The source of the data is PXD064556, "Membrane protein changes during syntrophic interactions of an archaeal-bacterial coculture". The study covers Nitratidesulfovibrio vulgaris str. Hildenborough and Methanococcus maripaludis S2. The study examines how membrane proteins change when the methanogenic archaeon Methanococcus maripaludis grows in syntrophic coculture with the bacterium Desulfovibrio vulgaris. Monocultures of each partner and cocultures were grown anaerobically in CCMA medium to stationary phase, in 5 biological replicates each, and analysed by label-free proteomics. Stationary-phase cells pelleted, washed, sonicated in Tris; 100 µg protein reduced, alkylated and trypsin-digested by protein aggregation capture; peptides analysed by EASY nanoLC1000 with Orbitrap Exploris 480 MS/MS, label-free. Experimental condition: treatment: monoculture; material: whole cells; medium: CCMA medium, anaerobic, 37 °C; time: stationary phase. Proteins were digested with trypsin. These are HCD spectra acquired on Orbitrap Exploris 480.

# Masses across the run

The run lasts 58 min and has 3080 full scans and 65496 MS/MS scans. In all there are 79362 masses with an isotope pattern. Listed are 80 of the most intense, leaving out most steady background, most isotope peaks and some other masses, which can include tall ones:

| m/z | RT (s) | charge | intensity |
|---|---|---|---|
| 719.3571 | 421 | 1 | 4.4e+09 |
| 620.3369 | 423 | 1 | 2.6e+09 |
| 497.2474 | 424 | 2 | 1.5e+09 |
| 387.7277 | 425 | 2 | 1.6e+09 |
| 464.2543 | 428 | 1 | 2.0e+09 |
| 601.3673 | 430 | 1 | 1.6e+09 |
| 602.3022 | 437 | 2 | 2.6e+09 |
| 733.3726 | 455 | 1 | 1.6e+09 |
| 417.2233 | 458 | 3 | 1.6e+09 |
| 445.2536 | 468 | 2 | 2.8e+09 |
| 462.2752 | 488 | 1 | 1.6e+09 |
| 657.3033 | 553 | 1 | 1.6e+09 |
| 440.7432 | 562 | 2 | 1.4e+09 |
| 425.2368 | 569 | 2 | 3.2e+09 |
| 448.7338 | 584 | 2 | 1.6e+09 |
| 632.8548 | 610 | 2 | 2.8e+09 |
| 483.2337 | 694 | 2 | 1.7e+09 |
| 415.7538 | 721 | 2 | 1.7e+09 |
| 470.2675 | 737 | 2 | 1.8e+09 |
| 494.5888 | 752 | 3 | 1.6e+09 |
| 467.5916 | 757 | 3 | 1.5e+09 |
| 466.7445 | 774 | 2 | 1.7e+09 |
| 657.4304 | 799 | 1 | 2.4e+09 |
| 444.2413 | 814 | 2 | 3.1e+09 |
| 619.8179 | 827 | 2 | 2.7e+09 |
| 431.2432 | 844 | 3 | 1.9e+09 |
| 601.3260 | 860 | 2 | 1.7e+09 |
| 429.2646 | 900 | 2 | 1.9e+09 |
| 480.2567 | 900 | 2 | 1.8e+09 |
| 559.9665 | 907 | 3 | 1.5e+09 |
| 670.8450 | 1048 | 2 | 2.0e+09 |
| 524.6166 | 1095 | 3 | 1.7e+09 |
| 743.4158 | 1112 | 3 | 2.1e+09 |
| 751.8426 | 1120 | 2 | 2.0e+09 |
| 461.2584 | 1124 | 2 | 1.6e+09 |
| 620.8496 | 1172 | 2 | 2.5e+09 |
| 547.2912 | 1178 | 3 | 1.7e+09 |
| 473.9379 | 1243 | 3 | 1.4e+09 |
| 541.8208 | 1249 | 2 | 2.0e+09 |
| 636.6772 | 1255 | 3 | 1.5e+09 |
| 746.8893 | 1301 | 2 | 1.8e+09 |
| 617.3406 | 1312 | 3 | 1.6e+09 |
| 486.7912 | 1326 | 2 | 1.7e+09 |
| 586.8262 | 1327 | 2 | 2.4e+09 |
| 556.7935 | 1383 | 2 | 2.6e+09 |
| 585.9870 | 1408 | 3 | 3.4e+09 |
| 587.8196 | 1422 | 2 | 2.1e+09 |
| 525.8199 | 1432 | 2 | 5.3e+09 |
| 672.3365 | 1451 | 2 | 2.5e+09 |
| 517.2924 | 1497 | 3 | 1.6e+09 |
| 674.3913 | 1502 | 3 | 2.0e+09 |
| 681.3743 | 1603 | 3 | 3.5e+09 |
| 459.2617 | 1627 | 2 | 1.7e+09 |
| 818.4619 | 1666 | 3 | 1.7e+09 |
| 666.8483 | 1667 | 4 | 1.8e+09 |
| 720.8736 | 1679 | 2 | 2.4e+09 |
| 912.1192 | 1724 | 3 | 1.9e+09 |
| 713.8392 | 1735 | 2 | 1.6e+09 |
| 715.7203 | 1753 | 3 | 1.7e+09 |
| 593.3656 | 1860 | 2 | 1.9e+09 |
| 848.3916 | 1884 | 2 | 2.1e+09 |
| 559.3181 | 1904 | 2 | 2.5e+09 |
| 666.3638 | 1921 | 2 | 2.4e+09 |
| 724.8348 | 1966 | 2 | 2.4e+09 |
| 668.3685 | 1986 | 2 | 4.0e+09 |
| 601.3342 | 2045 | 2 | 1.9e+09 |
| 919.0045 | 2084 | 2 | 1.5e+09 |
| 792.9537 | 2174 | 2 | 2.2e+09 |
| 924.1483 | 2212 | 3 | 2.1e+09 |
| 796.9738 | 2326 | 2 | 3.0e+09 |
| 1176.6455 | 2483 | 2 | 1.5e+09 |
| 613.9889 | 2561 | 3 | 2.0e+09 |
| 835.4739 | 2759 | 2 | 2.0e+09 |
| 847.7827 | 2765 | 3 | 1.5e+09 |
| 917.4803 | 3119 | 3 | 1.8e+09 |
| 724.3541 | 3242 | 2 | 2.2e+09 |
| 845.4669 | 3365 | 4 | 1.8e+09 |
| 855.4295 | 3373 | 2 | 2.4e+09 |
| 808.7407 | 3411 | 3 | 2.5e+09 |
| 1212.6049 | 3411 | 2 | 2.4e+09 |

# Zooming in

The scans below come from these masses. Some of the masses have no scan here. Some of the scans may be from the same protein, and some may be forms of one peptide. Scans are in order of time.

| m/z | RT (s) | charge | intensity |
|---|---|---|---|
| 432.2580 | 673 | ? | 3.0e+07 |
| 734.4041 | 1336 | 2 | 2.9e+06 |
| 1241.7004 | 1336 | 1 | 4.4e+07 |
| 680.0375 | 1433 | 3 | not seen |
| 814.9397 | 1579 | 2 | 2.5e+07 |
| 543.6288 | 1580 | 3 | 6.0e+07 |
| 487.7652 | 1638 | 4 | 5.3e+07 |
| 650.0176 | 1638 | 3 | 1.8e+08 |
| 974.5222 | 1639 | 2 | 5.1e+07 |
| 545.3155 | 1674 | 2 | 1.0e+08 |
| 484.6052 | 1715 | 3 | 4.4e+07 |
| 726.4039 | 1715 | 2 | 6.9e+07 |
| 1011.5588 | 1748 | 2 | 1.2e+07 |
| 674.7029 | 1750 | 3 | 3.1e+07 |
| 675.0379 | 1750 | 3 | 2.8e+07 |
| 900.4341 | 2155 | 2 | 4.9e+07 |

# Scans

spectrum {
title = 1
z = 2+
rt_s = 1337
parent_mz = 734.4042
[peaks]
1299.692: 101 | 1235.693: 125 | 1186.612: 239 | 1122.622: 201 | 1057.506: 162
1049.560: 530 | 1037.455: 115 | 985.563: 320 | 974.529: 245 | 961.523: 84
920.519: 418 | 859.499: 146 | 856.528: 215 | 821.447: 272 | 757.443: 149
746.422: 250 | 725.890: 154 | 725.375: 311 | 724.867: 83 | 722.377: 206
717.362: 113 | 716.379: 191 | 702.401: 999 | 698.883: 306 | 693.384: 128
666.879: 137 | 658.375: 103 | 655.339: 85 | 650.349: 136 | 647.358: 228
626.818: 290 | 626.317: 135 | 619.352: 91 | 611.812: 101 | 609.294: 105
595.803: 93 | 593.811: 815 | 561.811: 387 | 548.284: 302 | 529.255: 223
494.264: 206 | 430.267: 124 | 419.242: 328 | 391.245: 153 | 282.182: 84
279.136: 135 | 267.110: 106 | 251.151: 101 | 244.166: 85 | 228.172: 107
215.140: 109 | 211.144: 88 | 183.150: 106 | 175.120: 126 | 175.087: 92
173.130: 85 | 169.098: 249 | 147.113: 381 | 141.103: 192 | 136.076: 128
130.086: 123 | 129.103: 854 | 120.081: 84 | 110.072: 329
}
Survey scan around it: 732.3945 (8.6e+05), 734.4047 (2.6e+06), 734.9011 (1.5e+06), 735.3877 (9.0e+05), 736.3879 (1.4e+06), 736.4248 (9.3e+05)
Peak assignments: {"110.072": "H immonium", "129.103": "y1-H2O", "130.086": "y1-NH3", "141.103": "a2", "147.113": "y1", "169.098": "b2", "183.150": "int PL-CO", "211.144": "int PL", "251.151": "int LH", "267.110": "int HE", "282.182": "b3", "391.245": "a4", "419.242": "b4", "430.267": "y4-CH4SO", "494.264": "y4", "548.284": "b5", "561.811": "y10-CH4SO^2", "593.811": "y10^2", "595.803": "b11-H2O^2", "609.294": "y5", "647.358": "b6", "650.349": "y11^2", "658.375": "y6-CH4SO", "666.879": "y12-CH4SO^2", "698.883": "y12^2", "702.401": "prec-CH4SO^2", "722.377": "y6", "725.890": "prec-NH3^2", "746.422": "b7", "757.443": "y7-CH4SO", "821.447": "y7", "859.499": "b8", "920.519": "y8", "974.529": "b9", "985.563": "y9-CH4SO", "1049.560": "y9", "1122.622": "y10-CH4SO", "1186.612": "y10", "1299.692": "y11"}
ID: APLHEVVLDM[Oxidation]SIK
Match probability: 99%
From: Elongation factor 2 (fusA, Q6LXI2)

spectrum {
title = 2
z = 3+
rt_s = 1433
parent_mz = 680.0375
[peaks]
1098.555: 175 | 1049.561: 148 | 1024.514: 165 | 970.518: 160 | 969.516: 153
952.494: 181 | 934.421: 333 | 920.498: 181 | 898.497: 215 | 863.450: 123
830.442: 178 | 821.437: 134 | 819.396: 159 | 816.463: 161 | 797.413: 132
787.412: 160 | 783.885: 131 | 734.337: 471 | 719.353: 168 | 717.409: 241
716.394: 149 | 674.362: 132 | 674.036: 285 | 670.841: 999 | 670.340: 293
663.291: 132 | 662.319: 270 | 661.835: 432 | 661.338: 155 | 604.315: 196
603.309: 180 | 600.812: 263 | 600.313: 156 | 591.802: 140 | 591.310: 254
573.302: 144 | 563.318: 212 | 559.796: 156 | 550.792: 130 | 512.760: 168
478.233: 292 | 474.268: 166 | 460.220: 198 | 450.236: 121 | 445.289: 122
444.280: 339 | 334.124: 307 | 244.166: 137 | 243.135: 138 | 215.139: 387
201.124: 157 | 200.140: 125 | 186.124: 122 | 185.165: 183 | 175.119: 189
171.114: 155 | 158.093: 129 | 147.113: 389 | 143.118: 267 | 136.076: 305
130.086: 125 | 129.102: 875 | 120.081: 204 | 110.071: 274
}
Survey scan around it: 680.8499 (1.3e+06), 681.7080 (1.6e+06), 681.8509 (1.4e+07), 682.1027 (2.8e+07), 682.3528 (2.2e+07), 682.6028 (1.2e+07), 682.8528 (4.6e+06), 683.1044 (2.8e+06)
Compared with scan 1, this peptide measures about 570.30 Da heavier. Shared peaks include scan 1's y1, y7, y8 and y9.
Peak assignments: {"110.071": "H immonium", "129.102": "y1-H2O", "130.086": "y1-NH3", "147.113": "y1", "215.139": "a2", "243.135": "b2", "550.792": "b10-H2O^2", "559.796": "b10^2", "600.313": "b11-H2O^2", "600.812": "b11-NH3^2", "674.036": "prec-H2O^3", "674.362": "prec-NH3^3", "821.437": "y7", "898.497": "y16^2", "920.498": "y8", "1049.561": "y9"}
ID: ELAEKAPLHEVVLDM[Oxidation]SIK
Match probability: 90%
From: Elongation factor 2 (fusA, Q6LXI2)

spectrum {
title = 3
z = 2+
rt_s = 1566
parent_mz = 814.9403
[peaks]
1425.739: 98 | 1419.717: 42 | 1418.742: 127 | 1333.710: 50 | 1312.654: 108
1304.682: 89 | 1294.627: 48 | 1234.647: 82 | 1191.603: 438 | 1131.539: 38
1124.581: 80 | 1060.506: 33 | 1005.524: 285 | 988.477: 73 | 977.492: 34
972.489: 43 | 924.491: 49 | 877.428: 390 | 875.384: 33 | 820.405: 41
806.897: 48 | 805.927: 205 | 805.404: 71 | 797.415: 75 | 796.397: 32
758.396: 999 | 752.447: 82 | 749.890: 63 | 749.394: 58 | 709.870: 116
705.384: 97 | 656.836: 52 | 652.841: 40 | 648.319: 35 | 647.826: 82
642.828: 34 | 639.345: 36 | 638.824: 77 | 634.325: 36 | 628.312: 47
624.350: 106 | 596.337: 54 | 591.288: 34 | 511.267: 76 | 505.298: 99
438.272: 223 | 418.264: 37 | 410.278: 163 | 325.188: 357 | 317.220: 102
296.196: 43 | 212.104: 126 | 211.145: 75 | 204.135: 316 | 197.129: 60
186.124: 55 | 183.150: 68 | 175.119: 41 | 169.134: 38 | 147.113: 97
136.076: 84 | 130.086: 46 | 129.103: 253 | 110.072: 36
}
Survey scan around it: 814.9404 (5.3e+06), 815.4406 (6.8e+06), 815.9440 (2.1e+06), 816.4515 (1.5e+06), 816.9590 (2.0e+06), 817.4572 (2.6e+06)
Peak assignments: {"129.103": "y1-H2O", "130.086": "y1-NH3", "147.113": "y1", "183.150": "a2", "186.124": "y2-H2O", "204.135": "y2", "211.145": "b2", "212.104": "int PN", "317.220": "y3", "325.188": "b3", "410.278": "a4", "418.264": "y4", "438.272": "b4", "505.298": "y5", "511.267": "int PNIW", "624.350": "b5", "647.826": "b12-H2O^2", "648.319": "b12-NH3^2", "652.841": "y12^2", "656.836": "b12^2", "705.384": "y7", "709.870": "y13^2", "749.394": "y14-H2O^2", "749.890": "y14-NH3^2", "752.447": "b6", "758.396": "y14^2", "805.927": "prec-H2O^2", "820.405": "y8", "877.428": "y9", "924.491": "b8", "1005.524": "y10", "1124.581": "b10", "1191.603": "y11", "1304.682": "y12", "1312.654": "b12", "1418.742": "y13", "1425.739": "b13"}
ID: IPNIWKGDAESTIGK
Match probability: 99%
From: Elongation factor 2 (fusA, Q6LXI2)

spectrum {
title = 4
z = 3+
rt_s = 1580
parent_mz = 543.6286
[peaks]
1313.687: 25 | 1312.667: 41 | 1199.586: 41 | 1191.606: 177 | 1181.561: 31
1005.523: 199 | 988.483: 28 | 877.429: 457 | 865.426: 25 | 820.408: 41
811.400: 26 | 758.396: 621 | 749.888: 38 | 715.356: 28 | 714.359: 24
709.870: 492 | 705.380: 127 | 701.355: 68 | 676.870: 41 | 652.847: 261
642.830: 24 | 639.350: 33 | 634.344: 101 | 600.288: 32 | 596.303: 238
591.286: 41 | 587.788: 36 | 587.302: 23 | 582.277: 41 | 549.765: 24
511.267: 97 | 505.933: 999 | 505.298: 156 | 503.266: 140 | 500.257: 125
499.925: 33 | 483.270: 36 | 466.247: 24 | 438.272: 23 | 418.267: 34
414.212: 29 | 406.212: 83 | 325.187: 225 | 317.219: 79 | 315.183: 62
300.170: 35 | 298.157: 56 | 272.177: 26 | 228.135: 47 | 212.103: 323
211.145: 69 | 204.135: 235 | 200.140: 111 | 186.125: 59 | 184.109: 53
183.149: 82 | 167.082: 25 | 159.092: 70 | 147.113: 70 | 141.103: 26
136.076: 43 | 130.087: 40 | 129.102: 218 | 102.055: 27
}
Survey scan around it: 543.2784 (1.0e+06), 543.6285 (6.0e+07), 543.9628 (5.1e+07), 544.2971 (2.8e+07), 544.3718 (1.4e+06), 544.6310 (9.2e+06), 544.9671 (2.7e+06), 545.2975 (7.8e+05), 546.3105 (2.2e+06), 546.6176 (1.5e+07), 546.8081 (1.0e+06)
The same neutral mass as scan 3, in a different charge state and at about the same time. The peaks in common include scan 3's y7, y8, y9, y10, y11, y12^2, y13^2 and y14^2.
Peak assignments: {"102.055": "E immonium", "129.102": "y1-H2O", "130.087": "y1-NH3", "147.113": "y1", "159.092": "W immonium", "183.149": "a2", "184.109": "int PN-CO", "186.125": "y2-H2O", "200.140": "int NI-CO", "204.135": "y2", "211.145": "b2", "212.103": "int PN", "228.135": "int NI", "272.177": "int IW-CO", "300.170": "int IW", "315.183": "int WK", "317.219": "y3", "325.187": "b3", "414.212": "int NIW", "418.267": "y4", "438.272": "b4", "503.266": "y10^2", "505.298": "y5", "505.933": "y14^3", "511.267": "int PNIW", "587.302": "y11-H2O^2", "587.788": "y11-NH3^2", "596.303": "y11^2", "634.344": "y6", "652.847": "y12^2", "701.355": "y13-NH3^2", "705.380": "y7", "709.870": "y13^2", "749.888": "y14-NH3^2", "758.396": "y14^2", "820.408": "y8", "877.429": "y9", "1005.523": "y10", "1191.606": "y11", "1312.667": "b12"}
ID: IPNIWKGDAESTIGK
Match probability: 99%
From: Elongation factor 2 (fusA, Q6LXI2)

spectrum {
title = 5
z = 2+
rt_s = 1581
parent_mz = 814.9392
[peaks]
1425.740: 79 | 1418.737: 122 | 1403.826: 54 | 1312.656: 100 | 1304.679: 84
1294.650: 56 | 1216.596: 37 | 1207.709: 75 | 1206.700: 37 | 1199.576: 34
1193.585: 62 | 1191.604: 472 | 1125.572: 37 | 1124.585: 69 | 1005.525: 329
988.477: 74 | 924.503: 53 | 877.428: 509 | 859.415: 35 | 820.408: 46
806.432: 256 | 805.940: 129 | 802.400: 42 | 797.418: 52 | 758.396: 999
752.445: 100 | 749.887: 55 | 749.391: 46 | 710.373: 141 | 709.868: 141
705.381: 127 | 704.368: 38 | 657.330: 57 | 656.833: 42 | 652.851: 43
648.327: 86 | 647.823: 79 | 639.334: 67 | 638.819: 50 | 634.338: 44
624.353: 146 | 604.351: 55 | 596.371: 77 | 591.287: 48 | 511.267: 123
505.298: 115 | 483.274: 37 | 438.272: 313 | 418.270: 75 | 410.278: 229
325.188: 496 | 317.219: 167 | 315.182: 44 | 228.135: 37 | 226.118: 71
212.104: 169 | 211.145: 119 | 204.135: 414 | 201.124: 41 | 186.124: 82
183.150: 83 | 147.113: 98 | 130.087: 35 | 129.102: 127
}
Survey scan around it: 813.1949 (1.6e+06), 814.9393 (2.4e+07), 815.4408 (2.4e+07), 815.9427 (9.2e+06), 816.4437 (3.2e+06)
Same neutral mass as scan 4, at another charge and at about the same time. Recurring here: that scan's y7, y8, y9, y10, y11, y12^2, y13^2 and y14^2.
Peak assignments: {"129.102": "y1-H2O", "130.087": "y1-NH3", "147.113": "y1", "183.150": "a2", "186.124": "y2-H2O", "204.135": "y2", "211.145": "b2", "212.104": "int PN", "228.135": "int NI", "315.182": "int WK", "317.219": "y3", "325.188": "b3", "410.278": "a4", "418.270": "y4", "438.272": "b4", "505.298": "y5", "511.267": "int PNIW", "624.353": "b5", "634.338": "y6", "647.823": "b12-H2O^2", "648.327": "b12-H2O^2 13C", "652.851": "y12^2", "656.833": "b12^2", "657.330": "b12^2 13C", "704.368": "b13-H2O^2", "705.381": "y7", "709.868": "y13^2", "710.373": "y13^2 13C", "749.391": "y14-H2O^2", "749.887": "y14-NH3^2", "752.445": "b6", "758.396": "y14^2", "802.400": "y8-H2O", "805.940": "prec-H2O^2", "806.432": "prec-NH3^2", "820.408": "y8", "859.415": "y9-H2O", "877.428": "y9", "924.503": "b8", "1005.525": "y10", "1124.585": "b10", "1191.604": "y11", "1294.650": "b12-H2O", "1304.679": "y12", "1312.656": "b12", "1418.737": "y13", "1425.740": "b13"}
ID: IPNIWKGDAESTIGK
Match probability: 99%
From: Elongation factor 2 (fusA, Q6LXI2)

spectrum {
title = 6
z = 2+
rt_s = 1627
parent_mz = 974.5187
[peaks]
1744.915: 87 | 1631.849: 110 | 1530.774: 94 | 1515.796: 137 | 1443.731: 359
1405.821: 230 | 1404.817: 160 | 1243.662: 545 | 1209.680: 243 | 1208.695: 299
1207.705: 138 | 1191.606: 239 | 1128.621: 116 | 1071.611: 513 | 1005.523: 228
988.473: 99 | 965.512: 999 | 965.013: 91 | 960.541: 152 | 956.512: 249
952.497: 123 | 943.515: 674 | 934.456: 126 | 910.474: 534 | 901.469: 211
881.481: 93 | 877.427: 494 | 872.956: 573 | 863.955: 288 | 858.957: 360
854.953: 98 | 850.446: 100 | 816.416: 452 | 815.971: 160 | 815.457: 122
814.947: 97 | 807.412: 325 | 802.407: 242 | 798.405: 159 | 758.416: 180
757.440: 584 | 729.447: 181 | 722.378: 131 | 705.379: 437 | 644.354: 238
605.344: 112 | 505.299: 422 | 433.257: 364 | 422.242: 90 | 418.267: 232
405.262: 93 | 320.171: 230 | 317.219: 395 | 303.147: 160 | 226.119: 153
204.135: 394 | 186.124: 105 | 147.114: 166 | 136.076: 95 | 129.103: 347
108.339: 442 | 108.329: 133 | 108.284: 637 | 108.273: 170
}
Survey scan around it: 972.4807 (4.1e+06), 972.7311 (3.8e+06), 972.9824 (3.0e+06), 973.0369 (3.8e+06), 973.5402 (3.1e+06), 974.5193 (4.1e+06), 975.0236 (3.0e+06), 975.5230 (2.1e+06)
Compared with scan 3, the neutral mass is about 319.16 Da heavier. Recurring here: scan 3's y2, y3, y4, y5, y7, y9, y10 and y11. Shifted by that mass: scan 3's b3 to 644.354 (b5 here), b4 to 757.440 (b6 here), b5 to 943.515 (b7 here), b6 to 1071.611 (b8 here), b8 to 1243.662 (b10 here).
Peak assignments: {"129.103": "y1-H2O", "136.076": "Y immonium", "147.114": "y1", "186.124": "y2-H2O", "204.135": "y2", "303.147": "b2-NH3", "317.219": "y3", "320.171": "b2", "405.262": "a3", "418.267": "y4", "433.257": "b3", "505.299": "y5", "644.354": "b5", "705.379": "y7", "722.378": "b12^2", "729.447": "a6", "757.440": "b6", "807.412": "b14-H2O^2", "814.947": "y15^2", "816.416": "b14^2", "863.955": "b15-H2O^2", "872.956": "b15^2", "877.427": "y9", "901.469": "b16^2", "943.515": "b7", "965.512": "prec-H2O^2", "1005.523": "y10", "1071.611": "b8", "1191.606": "y11", "1243.662": "b10", "1443.731": "b12", "1515.796": "y14", "1530.774": "b13", "1744.915": "b15"}
ID: YRIPNIWKGDAESTIGK
Match probability: 99%
From: Elongation factor 2 (fusA, Q6LXI2)

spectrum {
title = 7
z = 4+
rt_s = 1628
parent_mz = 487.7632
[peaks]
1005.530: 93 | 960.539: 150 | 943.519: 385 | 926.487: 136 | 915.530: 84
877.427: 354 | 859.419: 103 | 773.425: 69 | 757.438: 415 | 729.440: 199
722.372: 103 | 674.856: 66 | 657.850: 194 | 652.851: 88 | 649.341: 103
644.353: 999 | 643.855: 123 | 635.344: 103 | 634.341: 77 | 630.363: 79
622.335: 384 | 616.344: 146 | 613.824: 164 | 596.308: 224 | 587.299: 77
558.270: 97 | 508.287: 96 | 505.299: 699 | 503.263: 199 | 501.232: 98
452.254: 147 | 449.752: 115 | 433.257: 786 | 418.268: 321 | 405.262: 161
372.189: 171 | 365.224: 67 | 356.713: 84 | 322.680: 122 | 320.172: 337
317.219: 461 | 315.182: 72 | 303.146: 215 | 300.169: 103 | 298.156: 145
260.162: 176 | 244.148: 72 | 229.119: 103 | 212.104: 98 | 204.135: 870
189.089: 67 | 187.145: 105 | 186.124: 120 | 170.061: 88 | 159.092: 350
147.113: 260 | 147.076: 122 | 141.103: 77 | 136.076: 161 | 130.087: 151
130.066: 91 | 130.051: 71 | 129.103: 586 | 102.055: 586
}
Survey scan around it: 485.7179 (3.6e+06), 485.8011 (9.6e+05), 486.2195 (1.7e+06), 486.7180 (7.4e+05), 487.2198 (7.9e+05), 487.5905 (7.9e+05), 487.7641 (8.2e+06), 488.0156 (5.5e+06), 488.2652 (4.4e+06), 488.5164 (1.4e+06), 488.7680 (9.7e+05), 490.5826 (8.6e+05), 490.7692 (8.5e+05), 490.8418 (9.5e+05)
The same neutral mass as scan 6, at another charge and at about the same time. Recurring here: that scan's b12^2, y1, y2, y3, y4, y5, y9 and y10.
Peak assignments: {"102.055": "E immonium", "129.103": "y1-H2O", "130.087": "y1-NH3", "136.076": "Y immonium", "147.113": "y1", "159.092": "W immonium", "186.124": "y2-H2O", "189.089": "int ST", "204.135": "y2", "212.104": "int PN", "244.148": "y5-H2O^2", "300.169": "int IW", "303.146": "b2-NH3", "315.182": "int WK", "317.219": "y3", "320.172": "b2", "322.680": "b5^2", "372.189": "int KGDA", "405.262": "a3", "418.268": "y4", "433.257": "b3", "503.263": "y10^2", "505.299": "y5", "587.299": "y11-H2O^2", "596.308": "y11^2", "613.824": "b10-NH3^2", "622.335": "b10^2", "634.341": "y6", "644.353": "b5", "649.341": "b11-NH3^2", "652.851": "y12^2", "657.850": "b11^2", "722.372": "b12^2", "729.440": "a6", "757.438": "b6", "859.419": "y9-H2O", "877.427": "y9", "926.487": "b7-NH3", "943.519": "b7", "1005.530": "y10"}
ID: YRIPNIWKGDAESTIGK
Match probability: 99%
From: Elongation factor 2 (fusA, Q6LXI2)

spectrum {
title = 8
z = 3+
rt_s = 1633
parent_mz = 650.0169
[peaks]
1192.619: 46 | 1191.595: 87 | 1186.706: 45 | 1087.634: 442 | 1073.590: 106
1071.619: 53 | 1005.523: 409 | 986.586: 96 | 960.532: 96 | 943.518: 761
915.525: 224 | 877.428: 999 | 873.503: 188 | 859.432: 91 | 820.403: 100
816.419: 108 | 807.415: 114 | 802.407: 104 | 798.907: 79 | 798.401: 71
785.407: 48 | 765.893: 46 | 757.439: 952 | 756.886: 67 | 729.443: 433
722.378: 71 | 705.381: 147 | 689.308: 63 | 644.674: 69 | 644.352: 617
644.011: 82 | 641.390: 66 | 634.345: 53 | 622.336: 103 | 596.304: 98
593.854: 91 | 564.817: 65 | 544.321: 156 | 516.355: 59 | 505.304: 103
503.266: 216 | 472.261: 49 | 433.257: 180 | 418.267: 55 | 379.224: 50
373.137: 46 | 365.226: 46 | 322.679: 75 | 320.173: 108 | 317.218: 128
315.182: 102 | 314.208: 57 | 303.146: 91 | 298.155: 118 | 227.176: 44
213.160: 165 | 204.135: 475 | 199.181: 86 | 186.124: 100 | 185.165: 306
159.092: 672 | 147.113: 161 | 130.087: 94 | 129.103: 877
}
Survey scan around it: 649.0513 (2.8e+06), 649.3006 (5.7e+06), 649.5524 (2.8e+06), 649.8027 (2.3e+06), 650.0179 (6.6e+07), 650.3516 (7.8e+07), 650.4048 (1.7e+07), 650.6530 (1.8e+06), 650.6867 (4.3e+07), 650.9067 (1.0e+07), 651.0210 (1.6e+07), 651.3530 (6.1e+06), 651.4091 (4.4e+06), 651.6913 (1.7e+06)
Same neutral mass as scan 7, at another charge and at about the same time. Shared peaks include that scan's y3, y4, y5, y6, y9, y10, y10^2 and y11^2.
Peak assignments: {"129.103": "y1-H2O", "130.087": "y1-NH3", "147.113": "y1", "159.092": "W immonium", "186.124": "y2-H2O", "204.135": "y2", "303.146": "b2-NH3", "315.182": "int WK", "317.218": "y3", "320.173": "b2", "322.679": "b5^2", "373.137": "int GDAE", "379.224": "b6^2", "418.267": "y4", "433.257": "b3", "472.261": "b7^2", "503.266": "y10^2", "505.304": "y5", "564.817": "b9^2", "596.304": "y11^2", "622.336": "b10^2", "634.345": "y6", "644.011": "prec-H2O^3", "644.352": "b5", "705.381": "y7", "722.378": "b12^2", "729.443": "a6", "756.886": "b13-H2O^2", "757.439": "b6", "765.893": "b13^2", "802.407": "y8-H2O", "807.415": "b14-H2O^2", "816.419": "b14^2", "820.403": "y8", "877.428": "y9", "915.525": "a7", "943.518": "b7", "1005.523": "y10", "1071.619": "b8", "1191.595": "y11"}
ID: YRIPNIWKGDAESTIGK
Match probability: 99%
From: Elongation factor 2 (fusA, Q6LXI2)
Probable co-eluting peptide: IVTLDEIGLKAK [z=2] - b2 213.160, b3 314.208, y5 516.355, y8 873.503, y9 986.586, y10 1087.634, y11 1186.706

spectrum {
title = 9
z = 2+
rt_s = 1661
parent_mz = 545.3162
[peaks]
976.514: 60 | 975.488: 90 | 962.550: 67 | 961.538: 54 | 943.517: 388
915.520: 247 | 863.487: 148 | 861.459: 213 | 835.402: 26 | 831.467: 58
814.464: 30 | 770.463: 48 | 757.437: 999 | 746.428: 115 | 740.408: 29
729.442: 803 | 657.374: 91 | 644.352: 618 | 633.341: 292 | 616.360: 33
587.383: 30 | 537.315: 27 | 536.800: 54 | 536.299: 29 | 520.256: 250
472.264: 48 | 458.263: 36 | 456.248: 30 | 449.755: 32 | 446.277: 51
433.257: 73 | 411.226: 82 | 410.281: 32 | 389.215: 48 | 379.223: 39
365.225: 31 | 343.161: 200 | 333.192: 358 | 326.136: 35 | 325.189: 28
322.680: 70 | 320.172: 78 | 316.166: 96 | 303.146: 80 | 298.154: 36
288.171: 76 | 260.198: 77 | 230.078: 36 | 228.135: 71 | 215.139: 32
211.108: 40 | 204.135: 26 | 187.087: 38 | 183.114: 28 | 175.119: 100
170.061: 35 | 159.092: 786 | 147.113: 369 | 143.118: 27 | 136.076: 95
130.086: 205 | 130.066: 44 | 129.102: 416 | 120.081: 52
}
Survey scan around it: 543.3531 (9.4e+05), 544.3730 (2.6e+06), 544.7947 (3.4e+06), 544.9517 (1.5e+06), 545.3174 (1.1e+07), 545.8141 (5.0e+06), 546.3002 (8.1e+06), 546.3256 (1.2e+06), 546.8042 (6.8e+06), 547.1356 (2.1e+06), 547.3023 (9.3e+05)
Compared with scan 6, the neutral mass is about 858.40 Da lighter. The peaks in common include that scan's b2, b3, b5, b6, b7 and y1. Moved by the same mass, divided by the ion's charge: scan 6's b16^2 to 472.264 (b7^2 here), y11 to 333.192 (y2 here).
Peak assignments: {"129.102": "y1-H2O", "130.086": "y1-NH3", "136.076": "Y immonium", "147.113": "y1", "159.092": "W immonium", "228.135": "int NI", "303.146": "b2-NH3", "316.166": "y2-NH3", "320.172": "b2", "322.680": "b5^2", "325.189": "int IPN", "333.192": "y2", "379.223": "b6^2", "433.257": "b3", "446.277": "y3", "472.264": "b7^2", "536.800": "prec-NH3^2", "616.360": "a5", "644.352": "b5", "657.374": "y5", "729.442": "a6", "740.408": "b6-NH3", "757.437": "b6", "770.463": "y6", "915.520": "a7", "943.517": "b7"}
ID: YRIPNIWK
Match probability: 99%
From: Elongation factor 2 (fusA, Q6LXI2)

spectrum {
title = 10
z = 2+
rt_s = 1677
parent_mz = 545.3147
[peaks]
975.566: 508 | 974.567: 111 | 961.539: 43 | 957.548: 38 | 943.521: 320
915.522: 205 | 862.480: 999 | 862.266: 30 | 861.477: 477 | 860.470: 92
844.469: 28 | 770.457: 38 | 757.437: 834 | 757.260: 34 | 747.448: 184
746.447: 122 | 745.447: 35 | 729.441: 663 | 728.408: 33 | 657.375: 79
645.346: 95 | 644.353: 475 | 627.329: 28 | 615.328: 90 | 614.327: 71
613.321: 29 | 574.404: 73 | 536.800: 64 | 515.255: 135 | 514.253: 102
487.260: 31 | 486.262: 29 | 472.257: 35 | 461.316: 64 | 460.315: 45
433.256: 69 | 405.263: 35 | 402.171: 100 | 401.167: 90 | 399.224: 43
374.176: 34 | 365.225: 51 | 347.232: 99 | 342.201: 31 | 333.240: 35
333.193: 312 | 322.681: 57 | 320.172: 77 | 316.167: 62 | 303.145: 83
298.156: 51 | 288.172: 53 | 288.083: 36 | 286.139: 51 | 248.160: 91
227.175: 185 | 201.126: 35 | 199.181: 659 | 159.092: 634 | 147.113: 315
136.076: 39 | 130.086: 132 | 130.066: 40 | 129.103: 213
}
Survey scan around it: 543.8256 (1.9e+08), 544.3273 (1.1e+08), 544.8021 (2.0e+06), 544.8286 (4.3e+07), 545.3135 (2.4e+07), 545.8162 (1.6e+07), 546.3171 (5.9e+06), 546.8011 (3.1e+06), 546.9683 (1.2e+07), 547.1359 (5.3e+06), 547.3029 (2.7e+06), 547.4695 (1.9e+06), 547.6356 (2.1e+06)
Same precursor as scan 9 and at about the same time. Recurring here: scan 9's b5^2, b6, b7, b7^2, y1, y2, y5 and y6.
Peak assignments: {"129.103": "y1-H2O", "130.086": "y1-NH3", "136.076": "Y immonium", "147.113": "y1", "159.092": "W immonium", "303.145": "b2-NH3", "316.167": "y2-NH3", "320.172": "b2", "322.681": "b5^2", "333.193": "y2", "405.263": "a3", "433.256": "b3", "472.257": "b7^2", "536.800": "prec-NH3^2", "627.329": "b5-NH3", "644.353": "b5", "657.375": "y5", "729.441": "a6", "757.437": "b6", "770.457": "y6", "915.522": "a7", "943.521": "b7"}
ID: YRIPNIWK
Match probability: 99%
From: Elongation factor 2 (fusA, Q6LXI2)
Probable co-eluting peptide: ILDGDILVTK [z=2] - b2 227.175, y2 248.160, b3 342.201, y3 347.232, b4 399.224, y4 460.315, b5 514.253, y7 745.447, y8 860.470

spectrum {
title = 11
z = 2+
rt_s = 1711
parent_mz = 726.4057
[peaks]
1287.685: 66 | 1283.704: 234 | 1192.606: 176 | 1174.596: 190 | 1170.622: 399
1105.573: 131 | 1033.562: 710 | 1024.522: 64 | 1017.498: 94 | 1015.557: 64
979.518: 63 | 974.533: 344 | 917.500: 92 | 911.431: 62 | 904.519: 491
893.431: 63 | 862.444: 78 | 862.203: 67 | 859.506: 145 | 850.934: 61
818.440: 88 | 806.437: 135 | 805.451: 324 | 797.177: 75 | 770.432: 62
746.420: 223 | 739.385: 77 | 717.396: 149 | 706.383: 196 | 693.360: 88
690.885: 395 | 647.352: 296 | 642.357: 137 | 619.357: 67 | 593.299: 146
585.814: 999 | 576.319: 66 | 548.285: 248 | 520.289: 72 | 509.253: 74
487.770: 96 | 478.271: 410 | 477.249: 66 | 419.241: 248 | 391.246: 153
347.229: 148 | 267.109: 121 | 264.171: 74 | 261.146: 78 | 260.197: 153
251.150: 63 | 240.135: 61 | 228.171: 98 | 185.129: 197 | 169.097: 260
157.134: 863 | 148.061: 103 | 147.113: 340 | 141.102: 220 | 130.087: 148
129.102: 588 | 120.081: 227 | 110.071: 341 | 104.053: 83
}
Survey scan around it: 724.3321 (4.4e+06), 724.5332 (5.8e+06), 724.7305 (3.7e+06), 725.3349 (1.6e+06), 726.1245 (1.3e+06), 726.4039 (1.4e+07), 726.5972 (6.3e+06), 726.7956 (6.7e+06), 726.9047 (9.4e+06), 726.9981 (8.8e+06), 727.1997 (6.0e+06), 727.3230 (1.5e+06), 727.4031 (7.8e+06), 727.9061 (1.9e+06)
Relative to scan 1, the neutral mass is about 16.00 Da lighter. Recurring here: that scan's b2, b4, b5, b6, b7, b8, b9 and y1. Shifted by that mass: that scan's y4 to 478.271, y5 to 593.299, y6 to 706.383, y7 to 805.451, y8 to 904.519.
Peak assignments: {"104.053": "M immonium", "110.071": "H immonium", "129.102": "y1-H2O", "130.087": "y1-NH3", "141.102": "a2", "147.113": "y1", "169.097": "b2", "251.150": "int LH", "260.197": "y2", "264.171": "b3-H2O", "267.109": "int HE", "347.229": "y3", "391.246": "a4", "419.241": "b4", "477.249": "int PLHE", "478.271": "y4", "487.770": "b9^2", "520.289": "a5", "548.285": "b5", "576.319": "int PLHEV", "585.814": "y10^2", "593.299": "y5", "619.357": "a6", "642.357": "y11^2", "647.352": "b6", "690.885": "y12^2", "706.383": "y6", "717.396": "prec-H2O^2", "746.420": "b7", "805.451": "y7", "859.506": "b8", "904.519": "y8", "974.533": "b9", "1015.557": "y9-H2O", "1033.562": "y9", "1105.573": "b10", "1170.622": "y10", "1174.596": "b11-H2O", "1192.606": "b11", "1283.704": "y11", "1287.685": "b12-H2O"}
ID: APLHEVVLDMSIK
Match probability: 99%
From: Elongation factor 2 (fusA, Q6LXI2)

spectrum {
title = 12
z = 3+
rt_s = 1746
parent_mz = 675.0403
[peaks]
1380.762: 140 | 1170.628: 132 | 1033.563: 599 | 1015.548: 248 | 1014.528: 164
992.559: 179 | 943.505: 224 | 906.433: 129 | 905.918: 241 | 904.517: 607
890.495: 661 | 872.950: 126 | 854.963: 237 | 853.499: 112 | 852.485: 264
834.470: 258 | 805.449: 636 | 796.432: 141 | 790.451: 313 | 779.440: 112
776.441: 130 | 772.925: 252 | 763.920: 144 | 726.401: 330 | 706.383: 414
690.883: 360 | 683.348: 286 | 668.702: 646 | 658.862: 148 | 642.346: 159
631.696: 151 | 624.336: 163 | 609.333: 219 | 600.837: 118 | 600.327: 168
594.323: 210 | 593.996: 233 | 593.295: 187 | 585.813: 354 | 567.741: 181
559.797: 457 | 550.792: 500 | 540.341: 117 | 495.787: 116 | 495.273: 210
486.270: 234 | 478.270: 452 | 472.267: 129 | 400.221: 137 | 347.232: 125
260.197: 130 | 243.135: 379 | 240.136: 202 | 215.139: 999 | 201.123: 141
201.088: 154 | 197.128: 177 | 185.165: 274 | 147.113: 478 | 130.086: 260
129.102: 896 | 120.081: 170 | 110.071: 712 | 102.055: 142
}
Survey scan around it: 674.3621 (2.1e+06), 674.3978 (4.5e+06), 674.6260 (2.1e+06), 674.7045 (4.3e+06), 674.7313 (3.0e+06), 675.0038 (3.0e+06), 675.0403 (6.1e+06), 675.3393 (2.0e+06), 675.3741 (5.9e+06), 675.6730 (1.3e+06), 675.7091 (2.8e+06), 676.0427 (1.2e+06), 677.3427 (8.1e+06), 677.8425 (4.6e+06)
Peak assignments: {"102.055": "a1", "110.071": "H immonium", "129.102": "y1-H2O", "130.086": "y1-NH3", "147.113": "y1", "201.088": "int AE", "201.123": "int SI", "215.139": "a2", "243.135": "b2", "260.197": "y2", "347.232": "y3", "400.221": "int AEKA", "478.270": "y4", "486.270": "b9-H2O^2", "495.273": "b9^2", "550.792": "b10-H2O^2", "559.797": "b10^2", "585.813": "y10^2", "593.295": "y5", "593.996": "y16^3", "600.327": "b11-H2O^2", "609.333": "b11^2", "624.336": "b6-H2O", "642.346": "b6", "658.862": "b12^2", "668.702": "prec-H2O^3", "690.883": "y12^2", "706.383": "y6", "726.401": "y13^2", "763.920": "b14-H2O^2", "772.925": "b14^2", "790.451": "y14^2", "805.449": "y7", "834.470": "b8-H2O", "852.485": "b8", "854.963": "y15^2", "872.950": "b16-H2O^2", "890.495": "y16^2", "904.517": "y8", "1015.548": "y9-H2O", "1033.563": "y9", "1170.628": "y10", "1380.762": "y12"}
ID: ELAEKAPLHEVVLDMSIK as its M+1 isotope
Match probability: 99%
From: Elongation factor 2 (fusA, Q6LXI2)

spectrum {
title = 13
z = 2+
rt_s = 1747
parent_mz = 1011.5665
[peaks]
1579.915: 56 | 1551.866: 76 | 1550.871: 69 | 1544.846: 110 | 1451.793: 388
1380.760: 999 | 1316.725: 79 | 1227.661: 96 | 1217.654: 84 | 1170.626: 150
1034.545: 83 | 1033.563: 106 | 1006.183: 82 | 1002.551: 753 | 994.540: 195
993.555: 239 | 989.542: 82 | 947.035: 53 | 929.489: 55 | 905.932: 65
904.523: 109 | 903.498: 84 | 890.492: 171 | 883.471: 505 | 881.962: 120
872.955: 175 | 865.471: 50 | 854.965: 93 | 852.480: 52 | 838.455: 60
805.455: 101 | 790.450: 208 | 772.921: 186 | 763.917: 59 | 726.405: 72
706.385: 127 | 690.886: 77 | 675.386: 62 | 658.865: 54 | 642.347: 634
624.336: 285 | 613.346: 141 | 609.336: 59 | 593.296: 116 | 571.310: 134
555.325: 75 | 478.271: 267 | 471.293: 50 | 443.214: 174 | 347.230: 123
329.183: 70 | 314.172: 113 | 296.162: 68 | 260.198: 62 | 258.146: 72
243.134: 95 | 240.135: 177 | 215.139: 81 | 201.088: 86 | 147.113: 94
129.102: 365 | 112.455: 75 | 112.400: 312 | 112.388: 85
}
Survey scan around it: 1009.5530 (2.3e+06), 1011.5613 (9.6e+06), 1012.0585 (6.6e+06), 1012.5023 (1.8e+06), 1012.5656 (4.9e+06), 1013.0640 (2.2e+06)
Against scan 2, this peptide measures about 15.97 Da lighter. Shared peaks include scan 2's b2 and y1. Moved by the same mass, divided by the ion's charge: scan 2's y7 to 805.455, y8 to 904.523, y16^2 to 890.492.
Peak assignments: {"129.102": "y1-H2O", "147.113": "y1", "201.088": "int AE", "215.139": "a2", "240.135": "int EK-H2O", "243.134": "b2", "258.146": "int EK", "260.198": "y2", "296.162": "b3-H2O", "314.172": "b3", "329.183": "int AEK", "347.230": "y3", "443.214": "b4", "478.271": "y4", "571.310": "b5", "593.296": "y5", "609.336": "b11^2", "624.336": "b6-H2O", "642.347": "b6", "658.865": "b12^2", "675.386": "int PLHEVV", "690.886": "y12^2", "706.385": "y6", "726.405": "y13^2", "763.917": "b14-H2O^2", "772.921": "b14^2", "790.450": "y14^2", "805.455": "y7", "838.455": "b15^2", "852.480": "b8", "854.965": "y15^2", "872.955": "b16-H2O^2", "881.962": "b16^2", "890.492": "y16^2", "904.523": "y8", "929.489": "b17-H2O^2", "947.035": "y17^2", "989.542": "b9", "1002.551": "prec-H2O^2", "1033.563": "y9", "1170.626": "y10", "1217.654": "b11", "1316.725": "b12", "1380.760": "y12", "1451.793": "y13", "1544.846": "b14", "1579.915": "y14"}
ID: ELAEKAPLHEVVLDMSIK
Match probability: 90%
From: Elongation factor 2 (fusA, Q6LXI2)

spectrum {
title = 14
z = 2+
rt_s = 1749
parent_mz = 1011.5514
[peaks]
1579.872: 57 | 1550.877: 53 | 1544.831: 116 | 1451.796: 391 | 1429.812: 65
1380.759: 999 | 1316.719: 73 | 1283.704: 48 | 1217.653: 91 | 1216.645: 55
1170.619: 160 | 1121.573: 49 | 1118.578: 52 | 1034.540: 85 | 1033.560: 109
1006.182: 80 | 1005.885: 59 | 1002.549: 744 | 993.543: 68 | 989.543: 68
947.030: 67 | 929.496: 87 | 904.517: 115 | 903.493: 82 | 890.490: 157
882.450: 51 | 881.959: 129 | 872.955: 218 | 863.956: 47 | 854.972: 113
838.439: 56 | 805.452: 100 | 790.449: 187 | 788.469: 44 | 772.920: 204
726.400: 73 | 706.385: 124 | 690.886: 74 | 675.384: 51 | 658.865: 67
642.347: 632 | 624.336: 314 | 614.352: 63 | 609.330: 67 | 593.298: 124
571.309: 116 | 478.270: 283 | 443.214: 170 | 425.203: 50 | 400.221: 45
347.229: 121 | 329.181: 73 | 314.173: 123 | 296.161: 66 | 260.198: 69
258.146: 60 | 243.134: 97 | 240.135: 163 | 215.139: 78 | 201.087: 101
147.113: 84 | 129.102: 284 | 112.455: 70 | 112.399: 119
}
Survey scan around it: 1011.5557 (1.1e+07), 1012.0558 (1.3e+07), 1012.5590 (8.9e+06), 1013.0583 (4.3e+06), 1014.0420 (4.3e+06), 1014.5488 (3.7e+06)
The same precursor as scan 13 and at about the same time. Shared peaks include that scan's y12, y12^2, y13, y13^2, y14^2, y15^2, y16^2 and y17^2.
Peak assignments: {"129.102": "y1-H2O", "147.113": "y1", "201.087": "int AE", "215.139": "a2", "240.135": "int EK-H2O", "243.134": "b2", "258.146": "int EK", "260.198": "y2", "296.161": "b3-H2O", "314.173": "b3", "329.181": "int AEK", "347.229": "y3", "400.221": "int AEKA", "425.203": "b4-H2O", "443.214": "b4", "478.270": "y4", "571.309": "b5", "593.298": "y5", "609.330": "b11^2", "614.352": "a6", "624.336": "b6-H2O", "642.347": "b6", "658.865": "b12^2", "675.384": "int PLHEVV", "690.886": "y12^2", "706.385": "y6", "726.400": "y13^2", "772.920": "b14^2", "790.449": "y14^2", "805.452": "y7", "838.439": "b15^2", "854.972": "y15^2", "872.955": "b16-H2O^2", "881.959": "b16^2", "890.490": "y16^2", "904.517": "y8", "929.496": "b17-H2O^2", "947.030": "y17^2", "989.543": "b9", "1002.549": "prec-H2O^2", "1033.560": "y9", "1118.578": "b10", "1170.619": "y10", "1217.653": "b11", "1283.704": "y11", "1316.719": "b12", "1380.759": "y12", "1429.812": "b13", "1451.796": "y13", "1544.831": "b14"}
ID: ELAEKAPLHEVVLDMSIK
Match probability: 99%
From: Elongation factor 2 (fusA, Q6LXI2)

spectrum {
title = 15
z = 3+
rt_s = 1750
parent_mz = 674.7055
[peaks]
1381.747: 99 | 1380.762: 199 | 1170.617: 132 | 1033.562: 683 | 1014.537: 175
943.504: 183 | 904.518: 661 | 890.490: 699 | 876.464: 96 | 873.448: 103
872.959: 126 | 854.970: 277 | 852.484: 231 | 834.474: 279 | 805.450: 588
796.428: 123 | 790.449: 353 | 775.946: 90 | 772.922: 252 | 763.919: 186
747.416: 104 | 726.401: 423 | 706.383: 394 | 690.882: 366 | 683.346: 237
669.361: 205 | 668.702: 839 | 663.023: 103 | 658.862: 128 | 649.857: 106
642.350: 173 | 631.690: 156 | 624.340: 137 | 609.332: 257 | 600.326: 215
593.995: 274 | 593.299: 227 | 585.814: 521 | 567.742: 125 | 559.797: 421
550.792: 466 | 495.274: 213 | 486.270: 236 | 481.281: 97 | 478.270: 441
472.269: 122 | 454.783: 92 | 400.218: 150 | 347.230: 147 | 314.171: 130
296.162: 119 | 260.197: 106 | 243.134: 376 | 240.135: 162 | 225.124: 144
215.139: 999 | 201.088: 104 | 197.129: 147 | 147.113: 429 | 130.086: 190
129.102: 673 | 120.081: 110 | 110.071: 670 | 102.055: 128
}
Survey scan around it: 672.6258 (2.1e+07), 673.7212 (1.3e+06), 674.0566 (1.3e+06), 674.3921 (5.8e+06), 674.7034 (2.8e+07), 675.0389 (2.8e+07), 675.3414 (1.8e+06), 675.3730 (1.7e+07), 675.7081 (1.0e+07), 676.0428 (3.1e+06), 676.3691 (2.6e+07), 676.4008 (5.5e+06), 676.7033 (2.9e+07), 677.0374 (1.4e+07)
The same neutral mass as scan 14, at another charge and at about the same time. The peaks in common include that scan's y9, y10, y12, y12^2, y13^2, y14^2, y15^2 and y16^2.
Peak assignments: {"102.055": "a1", "110.071": "H immonium", "129.102": "y1-H2O", "130.086": "y1-NH3", "147.113": "y1", "201.088": "int AE", "215.139": "a2", "225.124": "b2-H2O", "243.134": "b2", "260.197": "y2", "296.162": "b3-H2O", "314.171": "b3", "347.230": "y3", "400.218": "int AEKA", "478.270": "y4", "486.270": "b9-H2O^2", "495.274": "b9^2", "550.792": "b10-H2O^2", "559.797": "b10^2", "585.814": "y10^2", "593.299": "y5", "593.995": "y16^3", "600.326": "b11-H2O^2", "609.332": "b11^2", "624.340": "b6-H2O", "631.690": "y17^3", "642.350": "b6", "649.857": "b12-H2O^2", "658.862": "b12^2", "668.702": "prec-H2O^3", "690.882": "y12^2", "706.383": "y6", "726.401": "y13^2", "763.919": "b14-H2O^2", "772.922": "b14^2", "790.449": "y14^2", "805.450": "y7", "834.474": "b8-H2O", "852.484": "b8", "854.970": "y15^2", "872.959": "b16-H2O^2", "873.448": "b16-NH3^2", "890.490": "y16^2", "904.518": "y8", "1033.562": "y9", "1170.617": "y10", "1380.762": "y12"}
ID: ELAEKAPLHEVVLDMSIK
Match probability: 99%
From: Elongation factor 2 (fusA, Q6LXI2)

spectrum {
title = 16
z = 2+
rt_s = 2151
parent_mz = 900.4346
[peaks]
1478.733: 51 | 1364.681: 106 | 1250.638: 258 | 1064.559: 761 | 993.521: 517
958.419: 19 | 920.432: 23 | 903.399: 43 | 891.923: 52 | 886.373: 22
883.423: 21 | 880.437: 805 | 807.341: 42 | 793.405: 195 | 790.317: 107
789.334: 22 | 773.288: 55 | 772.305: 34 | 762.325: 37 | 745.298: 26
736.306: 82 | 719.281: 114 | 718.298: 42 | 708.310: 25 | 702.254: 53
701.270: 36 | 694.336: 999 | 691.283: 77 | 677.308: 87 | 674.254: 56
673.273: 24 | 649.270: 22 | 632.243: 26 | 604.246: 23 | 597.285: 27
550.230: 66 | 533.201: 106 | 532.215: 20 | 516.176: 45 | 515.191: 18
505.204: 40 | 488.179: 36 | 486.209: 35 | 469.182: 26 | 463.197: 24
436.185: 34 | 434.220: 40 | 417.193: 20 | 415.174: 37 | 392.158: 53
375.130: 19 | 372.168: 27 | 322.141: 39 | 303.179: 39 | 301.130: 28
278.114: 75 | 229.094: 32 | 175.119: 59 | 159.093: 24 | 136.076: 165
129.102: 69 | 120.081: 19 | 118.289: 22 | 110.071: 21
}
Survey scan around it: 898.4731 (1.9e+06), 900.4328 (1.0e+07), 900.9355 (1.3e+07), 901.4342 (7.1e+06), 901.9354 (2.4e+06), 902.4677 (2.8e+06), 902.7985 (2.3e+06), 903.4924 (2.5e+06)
Peak assignments: {"136.076": "Y immonium", "159.093": "W immonium", "175.119": "y1", "229.094": "int NN", "278.114": "int YN", "301.130": "int NW", "303.179": "y2", "322.141": "b3", "372.168": "int NWA", "392.158": "int YNN", "415.174": "int NNW", "417.193": "y3-NH3", "434.220": "y3", "436.185": "b4", "463.197": "int AYNN", "486.209": "int NNWA", "532.215": "b5-H2O", "533.201": "b5-NH3", "550.230": "b5", "597.285": "y4", "677.308": "y5-NH3", "694.336": "y5", "708.310": "a6", "718.298": "b6-H2O", "719.281": "b6-NH3", "736.306": "b6", "789.334": "b7-H2O", "790.317": "b7-NH3", "793.405": "y6", "807.341": "b7", "880.437": "y7", "891.923": "prec-NH3^2", "903.399": "b8-NH3", "920.432": "b8", "993.521": "y8", "1064.559": "y9", "1250.638": "y10", "1364.681": "y11", "1478.733": "y12"}
ID: SAYNNWAISVPYMQR
Match probability: 99%
From: Elongation factor 2 (fusA, Q6LXI2)

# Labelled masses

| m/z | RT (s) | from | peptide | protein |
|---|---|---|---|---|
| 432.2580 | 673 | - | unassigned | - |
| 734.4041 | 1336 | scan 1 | APLHEVVLDM[Oxidation]SIK | fusA |
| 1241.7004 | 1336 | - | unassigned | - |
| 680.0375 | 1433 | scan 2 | ELAEKAPLHEVVLDM[Oxidation]SIK | fusA |
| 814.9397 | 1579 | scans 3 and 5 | IPNIWKGDAESTIGK | fusA |
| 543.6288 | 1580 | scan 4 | IPNIWKGDAESTIGK | fusA |
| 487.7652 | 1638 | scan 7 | YRIPNIWKGDAESTIGK | fusA |
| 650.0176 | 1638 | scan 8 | YRIPNIWKGDAESTIGK | fusA |
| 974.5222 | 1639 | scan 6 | YRIPNIWKGDAESTIGK | fusA |
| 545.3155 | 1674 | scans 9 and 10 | YRIPNIWK | fusA |
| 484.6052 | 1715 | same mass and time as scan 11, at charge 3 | APLHEVVLDMSIK | fusA |
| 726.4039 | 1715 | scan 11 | APLHEVVLDMSIK | fusA |
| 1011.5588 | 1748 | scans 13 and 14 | ELAEKAPLHEVVLDMSIK | fusA |
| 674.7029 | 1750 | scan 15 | ELAEKAPLHEVVLDMSIK | fusA |
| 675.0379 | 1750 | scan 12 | ELAEKAPLHEVVLDMSIK as its M+1 isotope | fusA |
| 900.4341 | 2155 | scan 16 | SAYNNWAISVPYMQR | fusA |

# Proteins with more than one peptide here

- Scans 1, 2, 3, 4, 5, 6, 7, 8, 9, 10, 11, 12, 13, 14, 15 and 16: 6 peptides of Elongation factor 2 (fusA, Q6LXI2). These scans cover residues 204-218, 237-254 and 265-281 of its 727 residues.